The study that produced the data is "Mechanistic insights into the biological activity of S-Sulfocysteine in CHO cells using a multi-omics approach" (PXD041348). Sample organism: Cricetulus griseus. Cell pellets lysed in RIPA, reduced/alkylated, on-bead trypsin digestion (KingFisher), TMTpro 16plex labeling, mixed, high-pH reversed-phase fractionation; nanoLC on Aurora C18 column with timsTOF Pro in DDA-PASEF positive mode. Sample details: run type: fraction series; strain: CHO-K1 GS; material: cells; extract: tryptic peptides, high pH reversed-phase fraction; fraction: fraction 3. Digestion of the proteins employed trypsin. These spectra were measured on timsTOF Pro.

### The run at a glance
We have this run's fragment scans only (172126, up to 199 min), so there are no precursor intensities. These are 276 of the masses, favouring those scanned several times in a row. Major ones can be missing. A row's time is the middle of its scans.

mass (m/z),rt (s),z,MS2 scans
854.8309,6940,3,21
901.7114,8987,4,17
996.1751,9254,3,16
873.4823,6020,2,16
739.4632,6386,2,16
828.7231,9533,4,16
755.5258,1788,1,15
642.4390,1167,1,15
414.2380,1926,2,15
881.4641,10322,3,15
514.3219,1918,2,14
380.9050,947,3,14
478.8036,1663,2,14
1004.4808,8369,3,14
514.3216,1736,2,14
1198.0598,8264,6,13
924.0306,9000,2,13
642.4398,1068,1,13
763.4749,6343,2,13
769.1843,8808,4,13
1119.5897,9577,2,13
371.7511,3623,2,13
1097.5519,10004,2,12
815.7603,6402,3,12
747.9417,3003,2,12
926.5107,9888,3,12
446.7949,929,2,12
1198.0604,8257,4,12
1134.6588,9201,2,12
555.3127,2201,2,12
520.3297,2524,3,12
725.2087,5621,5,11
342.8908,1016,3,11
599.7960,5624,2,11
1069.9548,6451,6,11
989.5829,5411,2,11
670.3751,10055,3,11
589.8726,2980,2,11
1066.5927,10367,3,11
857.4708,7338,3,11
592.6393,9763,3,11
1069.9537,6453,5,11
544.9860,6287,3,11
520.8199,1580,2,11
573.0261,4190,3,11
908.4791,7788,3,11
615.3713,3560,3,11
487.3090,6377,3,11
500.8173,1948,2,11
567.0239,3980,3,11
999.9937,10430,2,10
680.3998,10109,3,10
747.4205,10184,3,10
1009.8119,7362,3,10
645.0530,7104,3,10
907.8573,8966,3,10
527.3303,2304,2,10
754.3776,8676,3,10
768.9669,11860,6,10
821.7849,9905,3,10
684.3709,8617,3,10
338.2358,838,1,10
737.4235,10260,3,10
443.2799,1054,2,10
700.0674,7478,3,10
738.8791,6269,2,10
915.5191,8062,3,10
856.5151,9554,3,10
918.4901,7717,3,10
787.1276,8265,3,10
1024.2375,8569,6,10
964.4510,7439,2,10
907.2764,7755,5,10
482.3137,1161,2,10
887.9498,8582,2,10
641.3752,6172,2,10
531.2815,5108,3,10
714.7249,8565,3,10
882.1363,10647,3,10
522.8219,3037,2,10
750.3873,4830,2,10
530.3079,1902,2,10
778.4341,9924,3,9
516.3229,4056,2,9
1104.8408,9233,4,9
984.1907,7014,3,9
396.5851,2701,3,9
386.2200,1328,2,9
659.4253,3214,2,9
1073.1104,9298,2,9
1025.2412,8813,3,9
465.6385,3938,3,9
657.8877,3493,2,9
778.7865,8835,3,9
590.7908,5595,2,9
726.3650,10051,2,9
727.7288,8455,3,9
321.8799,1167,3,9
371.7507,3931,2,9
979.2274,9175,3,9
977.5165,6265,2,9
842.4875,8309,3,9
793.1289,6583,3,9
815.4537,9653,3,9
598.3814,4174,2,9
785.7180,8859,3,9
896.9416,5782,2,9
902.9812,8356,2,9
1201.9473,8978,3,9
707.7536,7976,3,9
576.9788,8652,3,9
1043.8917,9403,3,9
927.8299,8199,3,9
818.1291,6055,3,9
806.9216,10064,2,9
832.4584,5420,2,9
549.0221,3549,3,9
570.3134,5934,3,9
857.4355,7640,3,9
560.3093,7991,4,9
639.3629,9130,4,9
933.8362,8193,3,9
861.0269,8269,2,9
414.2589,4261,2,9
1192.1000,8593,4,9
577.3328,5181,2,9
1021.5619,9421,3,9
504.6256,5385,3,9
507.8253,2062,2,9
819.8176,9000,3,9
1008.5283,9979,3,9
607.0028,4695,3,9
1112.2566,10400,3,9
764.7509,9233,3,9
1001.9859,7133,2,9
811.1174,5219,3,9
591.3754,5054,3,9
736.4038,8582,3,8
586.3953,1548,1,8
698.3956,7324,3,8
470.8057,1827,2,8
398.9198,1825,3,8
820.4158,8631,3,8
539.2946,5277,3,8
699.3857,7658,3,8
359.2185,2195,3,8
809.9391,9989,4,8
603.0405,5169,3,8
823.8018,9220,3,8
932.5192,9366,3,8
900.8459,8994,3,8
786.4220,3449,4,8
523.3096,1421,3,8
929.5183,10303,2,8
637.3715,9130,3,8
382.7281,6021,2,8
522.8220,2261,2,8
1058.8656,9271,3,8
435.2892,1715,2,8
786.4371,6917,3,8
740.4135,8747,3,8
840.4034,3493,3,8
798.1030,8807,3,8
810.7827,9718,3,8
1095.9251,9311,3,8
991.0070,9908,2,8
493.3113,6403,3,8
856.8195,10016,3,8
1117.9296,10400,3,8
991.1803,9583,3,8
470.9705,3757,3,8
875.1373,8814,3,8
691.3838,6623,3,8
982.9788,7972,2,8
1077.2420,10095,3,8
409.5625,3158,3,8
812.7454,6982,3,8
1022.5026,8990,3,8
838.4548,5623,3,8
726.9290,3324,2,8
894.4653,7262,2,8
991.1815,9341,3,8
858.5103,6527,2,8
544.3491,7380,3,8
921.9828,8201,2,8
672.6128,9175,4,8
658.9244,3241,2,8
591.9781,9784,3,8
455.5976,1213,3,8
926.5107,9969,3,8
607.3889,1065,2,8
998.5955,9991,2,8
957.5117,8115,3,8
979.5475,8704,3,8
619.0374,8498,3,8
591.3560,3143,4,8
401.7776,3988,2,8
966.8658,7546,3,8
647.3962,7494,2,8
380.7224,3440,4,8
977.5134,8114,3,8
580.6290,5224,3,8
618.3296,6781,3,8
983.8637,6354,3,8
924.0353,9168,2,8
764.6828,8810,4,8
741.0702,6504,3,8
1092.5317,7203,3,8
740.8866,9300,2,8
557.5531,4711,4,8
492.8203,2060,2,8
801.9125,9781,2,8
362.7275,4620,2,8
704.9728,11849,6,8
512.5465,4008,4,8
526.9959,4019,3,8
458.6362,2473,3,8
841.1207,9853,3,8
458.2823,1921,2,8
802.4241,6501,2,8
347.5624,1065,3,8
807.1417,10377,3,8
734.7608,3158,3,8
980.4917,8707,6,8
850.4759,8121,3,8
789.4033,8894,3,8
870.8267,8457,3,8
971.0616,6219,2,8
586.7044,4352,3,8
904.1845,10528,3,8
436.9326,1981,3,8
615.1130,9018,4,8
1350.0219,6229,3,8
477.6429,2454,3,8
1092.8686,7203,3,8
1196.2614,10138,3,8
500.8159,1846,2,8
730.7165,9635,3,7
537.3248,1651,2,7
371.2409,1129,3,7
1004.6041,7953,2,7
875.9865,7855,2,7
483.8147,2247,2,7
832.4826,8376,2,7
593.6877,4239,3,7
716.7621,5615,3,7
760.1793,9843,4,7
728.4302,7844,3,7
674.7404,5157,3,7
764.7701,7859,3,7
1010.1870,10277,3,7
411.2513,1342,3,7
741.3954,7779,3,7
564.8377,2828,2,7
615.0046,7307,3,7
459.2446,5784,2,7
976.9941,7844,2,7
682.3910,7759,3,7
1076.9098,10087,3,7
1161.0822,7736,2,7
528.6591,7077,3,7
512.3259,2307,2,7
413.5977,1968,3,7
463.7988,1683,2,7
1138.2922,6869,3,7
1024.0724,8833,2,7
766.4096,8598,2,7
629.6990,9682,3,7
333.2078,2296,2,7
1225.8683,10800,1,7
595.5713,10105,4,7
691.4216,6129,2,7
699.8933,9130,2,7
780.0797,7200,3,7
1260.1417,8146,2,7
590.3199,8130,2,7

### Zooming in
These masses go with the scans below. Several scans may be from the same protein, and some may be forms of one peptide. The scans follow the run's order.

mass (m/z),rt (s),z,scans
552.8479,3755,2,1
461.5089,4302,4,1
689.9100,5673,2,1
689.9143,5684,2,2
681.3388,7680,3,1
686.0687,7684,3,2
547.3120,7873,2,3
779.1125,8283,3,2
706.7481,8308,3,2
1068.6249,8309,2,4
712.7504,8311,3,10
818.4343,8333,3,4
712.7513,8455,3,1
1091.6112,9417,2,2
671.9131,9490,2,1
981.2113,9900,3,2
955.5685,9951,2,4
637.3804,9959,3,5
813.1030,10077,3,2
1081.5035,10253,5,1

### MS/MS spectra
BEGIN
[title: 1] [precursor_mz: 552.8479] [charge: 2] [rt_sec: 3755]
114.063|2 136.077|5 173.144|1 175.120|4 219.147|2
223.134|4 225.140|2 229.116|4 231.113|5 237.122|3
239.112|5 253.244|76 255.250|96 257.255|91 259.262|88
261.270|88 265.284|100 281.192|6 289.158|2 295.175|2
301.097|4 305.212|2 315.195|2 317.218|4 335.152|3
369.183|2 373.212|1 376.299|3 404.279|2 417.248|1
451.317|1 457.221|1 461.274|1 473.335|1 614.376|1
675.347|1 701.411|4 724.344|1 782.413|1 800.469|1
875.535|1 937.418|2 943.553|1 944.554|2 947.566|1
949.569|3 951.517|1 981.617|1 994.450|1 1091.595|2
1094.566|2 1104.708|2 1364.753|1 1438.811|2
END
Interpretation: unassigned

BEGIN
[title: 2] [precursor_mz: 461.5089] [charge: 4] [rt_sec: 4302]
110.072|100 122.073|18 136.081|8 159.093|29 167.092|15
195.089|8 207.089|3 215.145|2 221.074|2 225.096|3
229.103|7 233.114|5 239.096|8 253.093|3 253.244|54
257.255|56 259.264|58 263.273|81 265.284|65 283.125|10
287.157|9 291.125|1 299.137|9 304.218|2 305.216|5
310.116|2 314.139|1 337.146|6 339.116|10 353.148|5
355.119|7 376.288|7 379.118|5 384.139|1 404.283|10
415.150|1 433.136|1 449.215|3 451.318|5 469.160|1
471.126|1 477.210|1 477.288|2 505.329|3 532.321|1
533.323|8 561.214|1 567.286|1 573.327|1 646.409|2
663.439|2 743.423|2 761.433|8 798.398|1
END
Interpretation: [TMTpro]-VELDHGHNWK[TMTpro] (very high)
From: Intercellular adhesion molecule 1 (ICAM1, Q9ERF7)
Peaks accounted for: y1 = 451.318 | b1 = 404.283 | b2 = 533.323 | b3 = 646.409 | b4 = 761.433 | b4-H2O = 743.423 | a1 = 376.288 | a2 = 505.329 | DHG internal = 310.116 | H immonium = 110.072 | W immonium = 159.093

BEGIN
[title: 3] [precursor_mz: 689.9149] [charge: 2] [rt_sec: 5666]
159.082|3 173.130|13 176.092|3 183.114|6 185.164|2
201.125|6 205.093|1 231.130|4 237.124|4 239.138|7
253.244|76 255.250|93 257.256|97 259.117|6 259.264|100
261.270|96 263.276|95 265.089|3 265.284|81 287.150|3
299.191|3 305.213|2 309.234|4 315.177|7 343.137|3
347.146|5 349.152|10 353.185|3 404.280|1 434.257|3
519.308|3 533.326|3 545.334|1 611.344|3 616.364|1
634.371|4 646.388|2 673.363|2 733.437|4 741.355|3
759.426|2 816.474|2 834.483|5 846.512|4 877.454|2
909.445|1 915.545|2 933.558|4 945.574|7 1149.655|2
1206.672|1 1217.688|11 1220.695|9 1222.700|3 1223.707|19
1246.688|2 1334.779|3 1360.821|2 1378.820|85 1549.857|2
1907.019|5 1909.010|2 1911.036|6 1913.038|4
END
Interpretation: [TMTpro]-EVTVTVLASR (high)
From: Intercellular adhesion molecule 1 (ICAM1, Q9ERF7)
Peaks accounted for: y5 = 545.334 | y6 = 646.388 | y8 = 846.512 | y9 = 945.574 | b1 = 434.257 | b2 = 533.326 | b3 = 634.371 | b4 = 733.437 | b5 = 834.483 | b6 = 933.558 | y3-H2O = 315.177 | b3-H2O = 616.364 | b5-H2O = 816.474 | b6-H2O = 915.545 | parent = 1378.820 | whole tag = 305.213

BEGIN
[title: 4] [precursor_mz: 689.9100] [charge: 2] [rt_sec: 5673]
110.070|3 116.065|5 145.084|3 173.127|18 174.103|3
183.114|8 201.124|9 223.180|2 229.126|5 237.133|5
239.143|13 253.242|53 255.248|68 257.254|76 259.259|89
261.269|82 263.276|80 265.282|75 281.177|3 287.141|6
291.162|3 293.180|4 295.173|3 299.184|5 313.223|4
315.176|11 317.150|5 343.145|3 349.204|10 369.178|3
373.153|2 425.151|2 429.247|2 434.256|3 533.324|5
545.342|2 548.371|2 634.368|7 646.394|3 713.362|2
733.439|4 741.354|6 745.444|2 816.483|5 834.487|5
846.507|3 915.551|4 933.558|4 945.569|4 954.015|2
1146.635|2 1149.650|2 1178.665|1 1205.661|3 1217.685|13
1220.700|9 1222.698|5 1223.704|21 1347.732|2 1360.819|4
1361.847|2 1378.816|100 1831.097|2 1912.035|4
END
Same precursor as scan 3 and at about the same time. Shared peaks include that scan's b3, b4, b5, b6, y5, y6, y8 and y9.
Interpretation: [TMTpro]-EVTVTVLASR (high)
From: Intercellular adhesion molecule 1 (ICAM1, Q9ERF7)
Peaks accounted for: y5 = 545.342 | y6 = 646.394 | y7 = 745.444 | y8 = 846.507 | y9 = 945.569 | b1 = 434.256 | b2 = 533.324 | b3 = 634.368 | b4 = 733.439 | b5 = 834.487 | b6 = 933.558 | y3-H2O = 315.176 | y4-NH3 = 429.247 | b5-H2O = 816.483 | b6-H2O = 915.551 | parent = 1378.816

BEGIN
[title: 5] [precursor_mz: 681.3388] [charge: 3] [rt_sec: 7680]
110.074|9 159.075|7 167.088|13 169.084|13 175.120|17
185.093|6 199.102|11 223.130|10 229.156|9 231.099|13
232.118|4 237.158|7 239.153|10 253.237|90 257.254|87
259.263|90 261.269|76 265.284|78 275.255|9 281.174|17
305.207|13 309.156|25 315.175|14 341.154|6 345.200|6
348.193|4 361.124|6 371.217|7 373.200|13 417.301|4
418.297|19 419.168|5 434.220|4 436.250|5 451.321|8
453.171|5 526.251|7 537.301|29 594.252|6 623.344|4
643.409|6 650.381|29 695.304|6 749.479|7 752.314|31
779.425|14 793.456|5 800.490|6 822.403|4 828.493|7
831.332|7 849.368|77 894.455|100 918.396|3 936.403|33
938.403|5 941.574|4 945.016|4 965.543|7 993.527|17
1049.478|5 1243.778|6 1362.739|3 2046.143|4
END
Interpretation: [TMTpro]-MTIEDVLSPGTC[Carbamidomethyl]VC[Carbamidomethyl]R (very high)
From: G-patch domain and KOW motifs-containing protein (Gpkow, G3HNC0)
Peaks accounted for: y1 = 175.120 | y3 = 434.220 | y4 = 594.252 | y5 = 695.304 | y6 = 752.314 | y7 = 849.368 | y8 = 936.403 | y9 = 1049.478 | b1 = 436.250 | b2 = 537.301 | b3 = 650.381 | b4 = 779.425 | b5 = 894.455 | b6 = 993.527 | y8-H2O = 918.396
Likely interfering peptide: [TMTpro]-LPQGQLPEGELPAQAAAGAGIK[TMTpro], charge 4, m/z 681.90; its peaks: y1 = 451.321 | b3 = 643.409 | y5 = 749.479 | b5 = 828.493 | b6 = 941.574

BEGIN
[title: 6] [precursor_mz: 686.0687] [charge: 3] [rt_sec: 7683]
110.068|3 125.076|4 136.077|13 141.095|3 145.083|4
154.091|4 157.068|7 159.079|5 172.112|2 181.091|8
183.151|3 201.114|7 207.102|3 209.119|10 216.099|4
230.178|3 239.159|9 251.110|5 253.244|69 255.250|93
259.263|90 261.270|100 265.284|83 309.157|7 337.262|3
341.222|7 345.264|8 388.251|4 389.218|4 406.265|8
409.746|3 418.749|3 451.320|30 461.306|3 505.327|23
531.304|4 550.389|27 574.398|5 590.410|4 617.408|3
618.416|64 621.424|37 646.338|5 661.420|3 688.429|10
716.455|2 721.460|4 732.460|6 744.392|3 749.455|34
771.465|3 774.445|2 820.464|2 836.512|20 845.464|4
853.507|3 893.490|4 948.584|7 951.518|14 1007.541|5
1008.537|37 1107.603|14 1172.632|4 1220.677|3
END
Interpretation: [TMTpro]-TVLMSDGVLSQAVK[TMTpro] (very high)
From: G-patch domain and KOW motifs-containing protein (Gpkow, G3HNC0)
Peaks accounted for: y1 = 451.320 | y2 = 550.389 | y3 = 621.424 | y5 = 836.512 | b1 = 406.265 | b2 = 505.327 | b3 = 618.416 | b4 = 749.455 | b6 = 951.518 | b7 = 1008.537 | b8 = 1107.603 | b9 = 1220.677 | y4-NH3 = 732.460 | a3 = 590.410 | a4 = 721.460

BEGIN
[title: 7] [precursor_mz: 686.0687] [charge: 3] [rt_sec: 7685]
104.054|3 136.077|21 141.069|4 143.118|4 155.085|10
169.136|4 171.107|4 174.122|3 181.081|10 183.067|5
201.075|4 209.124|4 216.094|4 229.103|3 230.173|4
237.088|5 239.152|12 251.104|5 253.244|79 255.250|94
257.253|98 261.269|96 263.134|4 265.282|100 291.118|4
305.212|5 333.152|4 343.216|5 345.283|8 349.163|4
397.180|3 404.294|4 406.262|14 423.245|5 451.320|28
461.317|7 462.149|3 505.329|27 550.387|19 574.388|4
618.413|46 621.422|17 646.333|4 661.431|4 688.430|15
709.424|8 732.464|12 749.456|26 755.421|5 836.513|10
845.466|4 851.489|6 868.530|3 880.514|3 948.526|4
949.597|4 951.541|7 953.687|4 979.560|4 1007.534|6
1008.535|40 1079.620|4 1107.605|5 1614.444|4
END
The same precursor as scan 6 and at about the same time. Shared peaks include scan 6's b3, b4, b7, b8, y1, y2, y3 and y5.
Interpretation: [TMTpro]-TVLMSDGVLSQAVK[TMTpro] (very high)
From: G-patch domain and KOW motifs-containing protein (Gpkow, G3HNC0)
Peaks accounted for: y1 = 451.320 | y2 = 550.387 | y3 = 621.422 | y5 = 836.513 | y6 = 949.597 | b1 = 406.262 | b2 = 505.329 | b3 = 618.413 | b4 = 749.456 | b7 = 1008.535 | b8 = 1107.605 | y4-NH3 = 732.464 | M immonium = 104.054 | whole tag = 305.212

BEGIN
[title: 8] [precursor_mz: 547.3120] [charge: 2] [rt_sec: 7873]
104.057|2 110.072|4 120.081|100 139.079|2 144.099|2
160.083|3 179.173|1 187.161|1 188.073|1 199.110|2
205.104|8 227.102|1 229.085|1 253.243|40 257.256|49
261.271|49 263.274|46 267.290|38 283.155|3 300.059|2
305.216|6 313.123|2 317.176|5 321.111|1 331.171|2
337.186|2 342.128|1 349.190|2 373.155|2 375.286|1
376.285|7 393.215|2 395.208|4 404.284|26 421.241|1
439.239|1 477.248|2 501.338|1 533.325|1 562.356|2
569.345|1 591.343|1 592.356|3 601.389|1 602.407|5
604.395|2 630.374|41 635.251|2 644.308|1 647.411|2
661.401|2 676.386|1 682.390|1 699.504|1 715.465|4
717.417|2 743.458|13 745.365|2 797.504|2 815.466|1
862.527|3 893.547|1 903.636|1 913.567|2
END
Interpretation: [TMTpro]-VPELFAN (moderate)
From: Regulator of chromosome condensation (Rcc1, A0A9J7JUE9), if the peptide is right
Peaks accounted for: b1 = 404.284 | b2 = 501.338 | b3 = 630.374 | b4 = 743.458 | a1 = 376.285 | a4 = 715.465 | F immonium = 120.081 | whole tag = 305.216

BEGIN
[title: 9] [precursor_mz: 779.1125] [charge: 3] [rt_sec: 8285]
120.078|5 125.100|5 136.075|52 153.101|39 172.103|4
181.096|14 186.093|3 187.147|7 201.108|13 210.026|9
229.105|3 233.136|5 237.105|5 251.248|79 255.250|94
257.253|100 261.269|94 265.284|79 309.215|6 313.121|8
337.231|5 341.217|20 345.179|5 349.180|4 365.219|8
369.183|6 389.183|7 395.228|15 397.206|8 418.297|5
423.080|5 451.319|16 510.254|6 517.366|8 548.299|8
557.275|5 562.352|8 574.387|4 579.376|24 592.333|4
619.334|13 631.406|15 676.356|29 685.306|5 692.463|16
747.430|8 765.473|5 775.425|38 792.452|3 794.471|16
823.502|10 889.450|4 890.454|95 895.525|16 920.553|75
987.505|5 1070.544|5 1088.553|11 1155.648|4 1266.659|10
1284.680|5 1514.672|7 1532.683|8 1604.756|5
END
Interpretation: [TMTpro]-ENAGVDPTLTIPMIQK[TMTpro] (very high)
From: G-patch domain and KOW motifs-containing protein (Gpkow, G3HNC0)
Peaks accounted for: y1 = 451.319 | y2 = 579.376 | y3 = 692.463 | y4 = 823.502 | y5 = 920.553 | b2 = 548.299 | b3 = 619.334 | b4 = 676.356 | b5 = 775.425 | b6 = 890.454 | b7 = 987.505 | b8 = 1088.553 | y2-NH3 = 562.352 | b8-H2O = 1070.544 | b10-H2O = 1284.680 | a5 = 747.430

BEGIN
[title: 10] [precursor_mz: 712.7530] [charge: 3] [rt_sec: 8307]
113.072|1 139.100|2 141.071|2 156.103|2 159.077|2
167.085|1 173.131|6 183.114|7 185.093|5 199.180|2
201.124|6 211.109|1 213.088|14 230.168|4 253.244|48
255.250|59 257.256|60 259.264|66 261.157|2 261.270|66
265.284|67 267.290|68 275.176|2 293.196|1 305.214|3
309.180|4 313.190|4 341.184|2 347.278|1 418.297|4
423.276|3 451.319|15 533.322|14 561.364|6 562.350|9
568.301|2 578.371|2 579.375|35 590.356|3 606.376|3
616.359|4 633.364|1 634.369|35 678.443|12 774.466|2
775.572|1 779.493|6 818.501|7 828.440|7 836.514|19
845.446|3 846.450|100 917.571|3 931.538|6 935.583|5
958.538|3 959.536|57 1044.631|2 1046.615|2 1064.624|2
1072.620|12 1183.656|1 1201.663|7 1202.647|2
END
Interpretation: [TMTpro]-LDTPDLLEVGTVQK[TMTpro] (very high)
From: Intercellular adhesion molecule 1 (ICAM1, Q9ERF7)
Peaks accounted for: y1 = 451.319 | y2 = 579.375 | y3 = 678.443 | y4 = 779.493 | y5 = 836.514 | y6 = 935.583 | y7 = 1064.624 | b1 = 418.297 | b2 = 533.322 | b3 = 634.369 | b5 = 846.450 | b6 = 959.536 | b7 = 1072.620 | b8 = 1201.663 | y2-H2O = 561.364 | y2-NH3 = 562.350 | y5-H2O = 818.501 | y6-H2O = 917.571 | y7-H2O = 1046.615 | b3-H2O = 616.359 | b5-H2O = 828.440 | b8-H2O = 1183.656 | a3 = 606.376 | a6 = 931.538 | whole tag = 305.214

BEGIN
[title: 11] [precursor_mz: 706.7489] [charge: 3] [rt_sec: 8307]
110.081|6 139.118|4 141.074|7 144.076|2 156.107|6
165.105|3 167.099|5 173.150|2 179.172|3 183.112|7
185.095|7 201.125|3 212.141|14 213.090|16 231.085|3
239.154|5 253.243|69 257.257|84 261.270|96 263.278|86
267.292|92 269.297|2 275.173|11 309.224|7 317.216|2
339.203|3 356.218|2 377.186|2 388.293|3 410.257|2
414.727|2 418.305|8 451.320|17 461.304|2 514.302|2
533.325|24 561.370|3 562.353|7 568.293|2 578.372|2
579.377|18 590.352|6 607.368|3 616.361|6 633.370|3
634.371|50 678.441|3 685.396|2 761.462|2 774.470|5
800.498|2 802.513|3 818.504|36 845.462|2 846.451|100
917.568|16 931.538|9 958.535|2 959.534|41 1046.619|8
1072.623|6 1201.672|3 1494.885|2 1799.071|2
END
Against scan 10, the neutral mass is about 18.01 Da lighter. The peaks in common include scan 10's b3, b5, b6, b7, b8, y1, y2 and y3. Shifted by that mass: scan 10's y5 to 818.504, y6 to 917.568, y7 to 1046.619.
Interpretation: [TMTpro]-LDTPDLLEVGT[Dehydrated]VQK[TMTpro] (high)
From: Intercellular adhesion molecule 1 (ICAM1, Q9ERF7)
Peaks accounted for: y1 = 451.320 | y2 = 579.377 | y3 = 678.441 | y5 = 818.504 | y6 = 917.568 | y7 = 1046.619 | b2 = 533.325 | b3 = 634.371 | b5 = 846.451 | b6 = 959.534 | b7 = 1072.623 | b8 = 1201.672 | y2-H2O = 561.370 | y2-NH3 = 562.353 | y5-H2O = 800.498 | y10-H2O(2+) = 685.396 | b3-H2O = 616.361 | a6 = 931.538 | VGT[Dehydrated]V internal = 339.203 | LLE internal = 356.218 | PDLLE internal = 568.293

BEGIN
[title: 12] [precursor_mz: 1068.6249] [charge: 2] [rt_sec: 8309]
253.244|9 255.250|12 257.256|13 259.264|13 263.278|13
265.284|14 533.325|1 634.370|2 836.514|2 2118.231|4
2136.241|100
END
The same neutral mass as scan 10, in a different charge state and at about the same time. Shared peaks include that scan's b2, b3 and y5.
Interpretation: [TMTpro]-LDTPDLLEVGTVQK[TMTpro] (low)
From: Intercellular adhesion molecule 1 (ICAM1, Q9ERF7), if the peptide is right
Peaks accounted for: y5 = 836.514 | b2 = 533.325 | b3 = 634.370 | parent = 2136.241

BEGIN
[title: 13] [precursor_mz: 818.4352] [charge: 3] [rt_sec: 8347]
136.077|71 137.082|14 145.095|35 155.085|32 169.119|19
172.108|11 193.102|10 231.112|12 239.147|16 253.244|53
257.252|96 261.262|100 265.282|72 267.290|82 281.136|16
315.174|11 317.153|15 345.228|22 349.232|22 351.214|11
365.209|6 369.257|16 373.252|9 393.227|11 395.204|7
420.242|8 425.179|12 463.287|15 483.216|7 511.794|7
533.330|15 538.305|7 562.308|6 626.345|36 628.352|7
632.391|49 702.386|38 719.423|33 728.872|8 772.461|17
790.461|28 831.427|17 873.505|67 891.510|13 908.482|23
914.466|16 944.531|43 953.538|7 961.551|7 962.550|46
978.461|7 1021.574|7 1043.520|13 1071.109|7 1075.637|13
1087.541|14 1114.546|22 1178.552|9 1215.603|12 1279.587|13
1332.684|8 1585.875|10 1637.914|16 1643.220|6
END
Interpretation: [TMTpro]-DLVSATALVTAEM[Oxidation]EGTQQLR (very high)
From: Intercellular adhesion molecule 1 (ICAM1, Q9ERF7)
Peaks accounted for: y6 = 702.386 | y7 = 831.427 | y8 = 978.461 | y10 = 1178.552 | y11 = 1279.587 | b1 = 420.242 | b2 = 533.330 | b3 = 632.391 | b4 = 719.423 | b5 = 790.461 | b6 = 891.510 | b7 = 962.550 | b8 = 1075.637 | y5-NH3 = 628.352 | y8-CH4SO = 914.466 | y10-CH4SO = 1114.546 | b5-H2O = 772.461 | b6-H2O = 873.505 | b7-H2O = 944.531

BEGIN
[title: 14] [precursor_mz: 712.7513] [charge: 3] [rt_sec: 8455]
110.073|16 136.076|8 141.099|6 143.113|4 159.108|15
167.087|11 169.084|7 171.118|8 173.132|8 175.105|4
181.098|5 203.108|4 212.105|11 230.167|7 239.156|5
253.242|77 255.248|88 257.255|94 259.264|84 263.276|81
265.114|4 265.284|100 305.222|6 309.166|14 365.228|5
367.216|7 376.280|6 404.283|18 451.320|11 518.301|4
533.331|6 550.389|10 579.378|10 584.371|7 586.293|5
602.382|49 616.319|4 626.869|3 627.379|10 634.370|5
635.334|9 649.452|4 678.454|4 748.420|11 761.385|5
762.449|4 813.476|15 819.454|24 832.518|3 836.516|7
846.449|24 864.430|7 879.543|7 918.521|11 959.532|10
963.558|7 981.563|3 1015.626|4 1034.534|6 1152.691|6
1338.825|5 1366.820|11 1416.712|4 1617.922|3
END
The same precursor as scan 10, but 2 min later. The peaks in common include scan 10's b2, b3, b5, b6, y1, y2, y3 and y5.
Interpretation: [TMTpro]-LDTPDLLEVGTVQK[TMTpro] (high)
From: Intercellular adhesion molecule 1 (ICAM1, Q9ERF7)
Peaks accounted for: y1 = 451.320 | y2 = 579.378 | y3 = 678.454 | y5 = 836.516 | b2 = 533.331 | b3 = 634.370 | b5 = 846.449 | b6 = 959.532

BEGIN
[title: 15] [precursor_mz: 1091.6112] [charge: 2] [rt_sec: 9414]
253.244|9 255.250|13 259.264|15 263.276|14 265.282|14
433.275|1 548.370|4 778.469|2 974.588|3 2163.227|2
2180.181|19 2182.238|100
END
Interpretation: [TMTpro]-QLWTFDLPVTEPK[TMTpro] (high)
From: Intercellular adhesion molecule 1 (ICAM1, Q9ERF7)
Peaks accounted for: y2 = 548.370 | y4 = 778.469 | y6 = 974.588 | b1 = 433.275 | parent = 2182.238

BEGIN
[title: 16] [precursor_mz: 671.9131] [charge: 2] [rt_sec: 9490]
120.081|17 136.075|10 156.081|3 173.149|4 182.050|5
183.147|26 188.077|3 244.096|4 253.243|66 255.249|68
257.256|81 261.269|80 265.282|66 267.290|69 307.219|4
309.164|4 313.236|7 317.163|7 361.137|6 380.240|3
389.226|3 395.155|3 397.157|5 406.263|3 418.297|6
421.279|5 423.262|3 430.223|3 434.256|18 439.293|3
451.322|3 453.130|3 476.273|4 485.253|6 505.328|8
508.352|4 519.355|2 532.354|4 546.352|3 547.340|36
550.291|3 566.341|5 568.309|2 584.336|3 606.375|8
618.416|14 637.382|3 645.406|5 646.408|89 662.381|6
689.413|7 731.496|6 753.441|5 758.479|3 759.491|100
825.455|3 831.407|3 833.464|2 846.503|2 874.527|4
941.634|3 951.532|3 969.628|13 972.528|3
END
Interpretation: [TMTpro]-ELVIPLIQN (high)
From: G-patch domain and KOW motifs-containing protein (Gpkow, G3HNC0)
Peaks accounted for: y5 = 584.336 | b1 = 434.256 | b2 = 547.340 | b3 = 646.408 | b4 = 759.491 | b6 = 969.628 | a1 = 406.263 | a3 = 618.416 | a4 = 731.496 | a6 = 941.634

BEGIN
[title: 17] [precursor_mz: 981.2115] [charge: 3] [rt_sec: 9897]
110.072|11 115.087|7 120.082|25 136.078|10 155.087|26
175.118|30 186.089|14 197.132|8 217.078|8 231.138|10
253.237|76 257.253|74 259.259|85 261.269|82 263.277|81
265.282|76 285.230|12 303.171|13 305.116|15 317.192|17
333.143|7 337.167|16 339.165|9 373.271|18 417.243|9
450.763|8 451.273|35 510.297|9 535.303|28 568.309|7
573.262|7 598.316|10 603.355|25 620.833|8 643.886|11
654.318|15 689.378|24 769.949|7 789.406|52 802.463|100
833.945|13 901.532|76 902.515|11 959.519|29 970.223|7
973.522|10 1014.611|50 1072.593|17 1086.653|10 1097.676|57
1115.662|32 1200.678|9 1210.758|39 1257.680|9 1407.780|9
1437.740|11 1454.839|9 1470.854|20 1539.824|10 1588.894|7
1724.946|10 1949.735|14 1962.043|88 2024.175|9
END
Interpretation: [TMTpro]-TEPGLVLTLGQGDVGQLGLGESVLER (very high)
From: Regulator of chromosome condensation (Rcc1, A0A9J7JUE9)
Peaks accounted for: y1 = 175.118 | y3 = 417.243 | y5 = 603.355 | y7 = 789.406 | y9 = 959.519 | y10 = 1072.593 | y11 = 1200.678 | y12 = 1257.680 | b2 = 535.303 | b4 = 689.378 | b5 = 802.463 | b6 = 901.532 | b7 = 1014.611 | b8 = 1115.662 | b12 = 1470.854 | y12-NH3(2+) = 620.833 | b9-H2O = 1210.758 | b15-NH3 = 1724.946

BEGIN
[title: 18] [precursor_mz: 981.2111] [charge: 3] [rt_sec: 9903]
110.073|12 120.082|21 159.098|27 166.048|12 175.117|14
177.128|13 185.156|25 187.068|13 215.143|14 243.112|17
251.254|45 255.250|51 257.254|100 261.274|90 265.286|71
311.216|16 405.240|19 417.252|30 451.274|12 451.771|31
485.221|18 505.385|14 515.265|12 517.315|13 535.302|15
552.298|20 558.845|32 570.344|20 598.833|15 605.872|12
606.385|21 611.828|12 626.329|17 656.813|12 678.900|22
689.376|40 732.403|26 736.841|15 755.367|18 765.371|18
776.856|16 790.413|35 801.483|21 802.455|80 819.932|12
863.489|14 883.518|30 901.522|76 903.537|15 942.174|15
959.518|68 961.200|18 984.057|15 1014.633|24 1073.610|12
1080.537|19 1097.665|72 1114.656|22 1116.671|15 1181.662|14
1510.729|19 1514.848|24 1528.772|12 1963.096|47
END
Same precursor as scan 17 and at about the same time. The peaks in common include that scan's b2, b4, b5, b6, b7, y1, y3 and y9.
Interpretation: [TMTpro]-TEPGLVLTLGQGDVGQLGLGESVLER (high)
From: Regulator of chromosome condensation (Rcc1, A0A9J7JUE9)
Peaks accounted for: y1 = 175.117 | y3 = 417.252 | y6 = 732.403 | y9 = 959.518 | y15 = 1528.772 | b2 = 535.302 | b4 = 689.376 | b5 = 802.455 | b6 = 901.522 | b7 = 1014.633 | y16-H2O(2+) = 819.932 | b6-H2O = 883.518 | b8-H2O = 1097.665

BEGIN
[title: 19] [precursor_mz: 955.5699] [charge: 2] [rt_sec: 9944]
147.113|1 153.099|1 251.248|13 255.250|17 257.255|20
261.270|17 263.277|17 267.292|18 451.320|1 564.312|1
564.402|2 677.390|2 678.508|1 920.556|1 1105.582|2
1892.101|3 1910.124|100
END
Interpretation: [TMTpro]-C[Carbamidomethyl]VLELADQILK[TMTpro] (high)
From: Intercellular adhesion molecule 1 (ICAM1, Q9ERF7)
Peaks accounted for: y1 = 451.320 | y2 = 564.402 | y5 = 920.556 | b2 = 564.312 | b3 = 677.390 | b7 = 1105.582 | parent = 1910.124

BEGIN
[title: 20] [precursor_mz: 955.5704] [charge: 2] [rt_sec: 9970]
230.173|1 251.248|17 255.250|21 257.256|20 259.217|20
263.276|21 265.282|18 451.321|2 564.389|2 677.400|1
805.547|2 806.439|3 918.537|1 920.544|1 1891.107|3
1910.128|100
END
Interpretation: [TMTpro]-C[Carbamidomethyl]VLELADQILK[TMTpro] (high)
From: Intercellular adhesion molecule 1 (ICAM1, Q9ERF7)
Peaks accounted for: y1 = 451.321 | y4 = 805.547 | b3 = 677.400 | b4 = 806.439 | parent = 1910.128

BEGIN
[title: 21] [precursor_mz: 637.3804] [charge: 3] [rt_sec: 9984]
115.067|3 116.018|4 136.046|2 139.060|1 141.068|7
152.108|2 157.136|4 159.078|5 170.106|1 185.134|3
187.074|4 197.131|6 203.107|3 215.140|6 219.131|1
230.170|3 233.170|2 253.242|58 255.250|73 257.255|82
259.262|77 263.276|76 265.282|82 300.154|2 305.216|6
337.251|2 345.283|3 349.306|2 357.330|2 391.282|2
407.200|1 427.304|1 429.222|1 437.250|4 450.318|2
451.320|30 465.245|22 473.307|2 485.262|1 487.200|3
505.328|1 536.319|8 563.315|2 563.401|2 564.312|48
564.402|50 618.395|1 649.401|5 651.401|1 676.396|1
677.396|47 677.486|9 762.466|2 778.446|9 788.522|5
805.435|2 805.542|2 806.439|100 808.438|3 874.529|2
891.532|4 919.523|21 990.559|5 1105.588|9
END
The same neutral mass as scan 19, at another charge. Shared peaks include that scan's b2, b3, b7, y1 and y2.
Interpretation: [TMTpro]-C[Carbamidomethyl]VLELADQILK[TMTpro] (very high)
From: Intercellular adhesion molecule 1 (ICAM1, Q9ERF7)
Peaks accounted for: y1 = 451.320 | y2 = 564.402 | y3 = 677.486 | y4 = 805.542 | b1 = 465.245 | b2 = 564.312 | b3 = 677.396 | b4 = 806.439 | b5 = 919.523 | b6 = 990.559 | b7 = 1105.588 | y4-NH3 = 788.522 | a1 = 437.250 | a2 = 536.319 | a3 = 649.401 | a4 = 778.446 | a5 = 891.532 | LAD internal = 300.154 | whole tag = 305.216

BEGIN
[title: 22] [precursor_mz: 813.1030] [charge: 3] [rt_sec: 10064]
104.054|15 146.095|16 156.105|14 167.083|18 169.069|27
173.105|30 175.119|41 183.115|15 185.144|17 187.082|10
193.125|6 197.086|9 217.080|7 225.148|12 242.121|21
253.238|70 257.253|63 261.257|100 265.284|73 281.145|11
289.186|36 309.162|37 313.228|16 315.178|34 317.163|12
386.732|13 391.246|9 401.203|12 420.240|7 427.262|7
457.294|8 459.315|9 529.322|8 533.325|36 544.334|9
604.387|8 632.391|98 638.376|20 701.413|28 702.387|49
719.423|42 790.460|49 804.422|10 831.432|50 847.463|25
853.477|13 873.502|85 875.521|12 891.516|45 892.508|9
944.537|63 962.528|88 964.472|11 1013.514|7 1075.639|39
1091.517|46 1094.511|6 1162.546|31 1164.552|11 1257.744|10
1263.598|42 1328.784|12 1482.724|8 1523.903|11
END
Compared with scan 13, this peptide measures about 16.00 Da lighter. Shared peaks include scan 13's b2, b3, b4, b5, b6, b8, y6 and y7. Moved by the same mass: scan 13's y10 to 1162.546, y11 to 1263.598.
Interpretation: [TMTpro]-DLVSATALVTAEMEGTQQLR (very high)
From: Intercellular adhesion molecule 1 (ICAM1, Q9ERF7)
Peaks accounted for: y1 = 175.119 | y6 = 702.387 | y7 = 831.432 | y9 = 1091.517 | y10 = 1162.546 | y11 = 1263.598 | b1 = 420.240 | b2 = 533.325 | b3 = 632.391 | b4 = 719.423 | b5 = 790.460 | b6 = 891.516 | b8 = 1075.639 | b4-H2O = 701.413 | b6-H2O = 873.502 | b7-H2O = 944.537 | b10-H2O = 1257.744 | b11-H2O = 1328.784 | VTAE internal = 401.203 | M immonium = 104.054

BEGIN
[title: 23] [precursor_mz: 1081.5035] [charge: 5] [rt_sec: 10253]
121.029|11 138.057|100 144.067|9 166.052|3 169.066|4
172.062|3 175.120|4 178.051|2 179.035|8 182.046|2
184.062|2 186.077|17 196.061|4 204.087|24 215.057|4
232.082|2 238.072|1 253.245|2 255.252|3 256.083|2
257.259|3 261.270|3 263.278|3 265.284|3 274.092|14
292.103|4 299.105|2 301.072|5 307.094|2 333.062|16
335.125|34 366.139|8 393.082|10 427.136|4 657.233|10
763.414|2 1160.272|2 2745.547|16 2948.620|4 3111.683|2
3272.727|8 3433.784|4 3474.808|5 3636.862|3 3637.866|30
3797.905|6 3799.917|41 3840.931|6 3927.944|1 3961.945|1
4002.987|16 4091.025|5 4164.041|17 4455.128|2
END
Interpretation: no confident match

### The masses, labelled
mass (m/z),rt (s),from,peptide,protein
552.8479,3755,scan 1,unknown,-
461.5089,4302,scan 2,[TMTpro]-VELDHGHNWK[TMTpro],ICAM1
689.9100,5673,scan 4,[TMTpro]-EVTVTVLASR,ICAM1
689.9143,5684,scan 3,[TMTpro]-EVTVTVLASR,ICAM1
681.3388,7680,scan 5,[TMTpro]-MTIEDVLSPGTC[Carbamidomethyl]VC[Carbamidomethyl]R,Gpkow
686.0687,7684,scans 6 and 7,[TMTpro]-TVLMSDGVLSQAVK[TMTpro],Gpkow
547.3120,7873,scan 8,[TMTpro]-VPELFAN (uncertain),"Rcc1, if the peptide is right"
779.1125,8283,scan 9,[TMTpro]-ENAGVDPTLTIPMIQK[TMTpro],Gpkow
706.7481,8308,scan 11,[TMTpro]-LDTPDLLEVGT[Dehydrated]VQK[TMTpro],ICAM1
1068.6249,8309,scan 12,[TMTpro]-LDTPDLLEVGTVQK[TMTpro] (uncertain),"ICAM1, if the peptide is right"
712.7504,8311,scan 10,[TMTpro]-LDTPDLLEVGTVQK[TMTpro],ICAM1
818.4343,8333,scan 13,[TMTpro]-DLVSATALVTAEM[Oxidation]EGTQQLR,ICAM1
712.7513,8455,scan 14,[TMTpro]-LDTPDLLEVGTVQK[TMTpro],ICAM1
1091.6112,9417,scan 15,[TMTpro]-QLWTFDLPVTEPK[TMTpro],ICAM1
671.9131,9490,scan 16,[TMTpro]-ELVIPLIQN,Gpkow
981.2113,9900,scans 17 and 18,[TMTpro]-TEPGLVLTLGQGDVGQLGLGESVLER,Rcc1
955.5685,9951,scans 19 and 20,[TMTpro]-C[Carbamidomethyl]VLELADQILK[TMTpro],ICAM1
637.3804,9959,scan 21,[TMTpro]-C[Carbamidomethyl]VLELADQILK[TMTpro],ICAM1
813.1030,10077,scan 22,[TMTpro]-DLVSATALVTAEMEGTQQLR,ICAM1
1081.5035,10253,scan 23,unknown,-

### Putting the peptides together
- Scans 2, 3, 4, 10, 11, 13, 14, 15, 19, 20, 21 and 22: 6 peptides of Intercellular adhesion molecule 1 (ICAM1, Q9ERF7). These scans cover residues 67-76, 170-179, 210-236 and 270-300 of its 527 residues. Scan 12 may belong here too.
- Scans 5, 6, 7, 9 and 16: 4 peptides of G-patch domain and KOW motifs-containing protein (Gpkow, G3HNC0). These scans cover residues 66-74, 93-106, 120-135 and 389-403 of its 484 residues.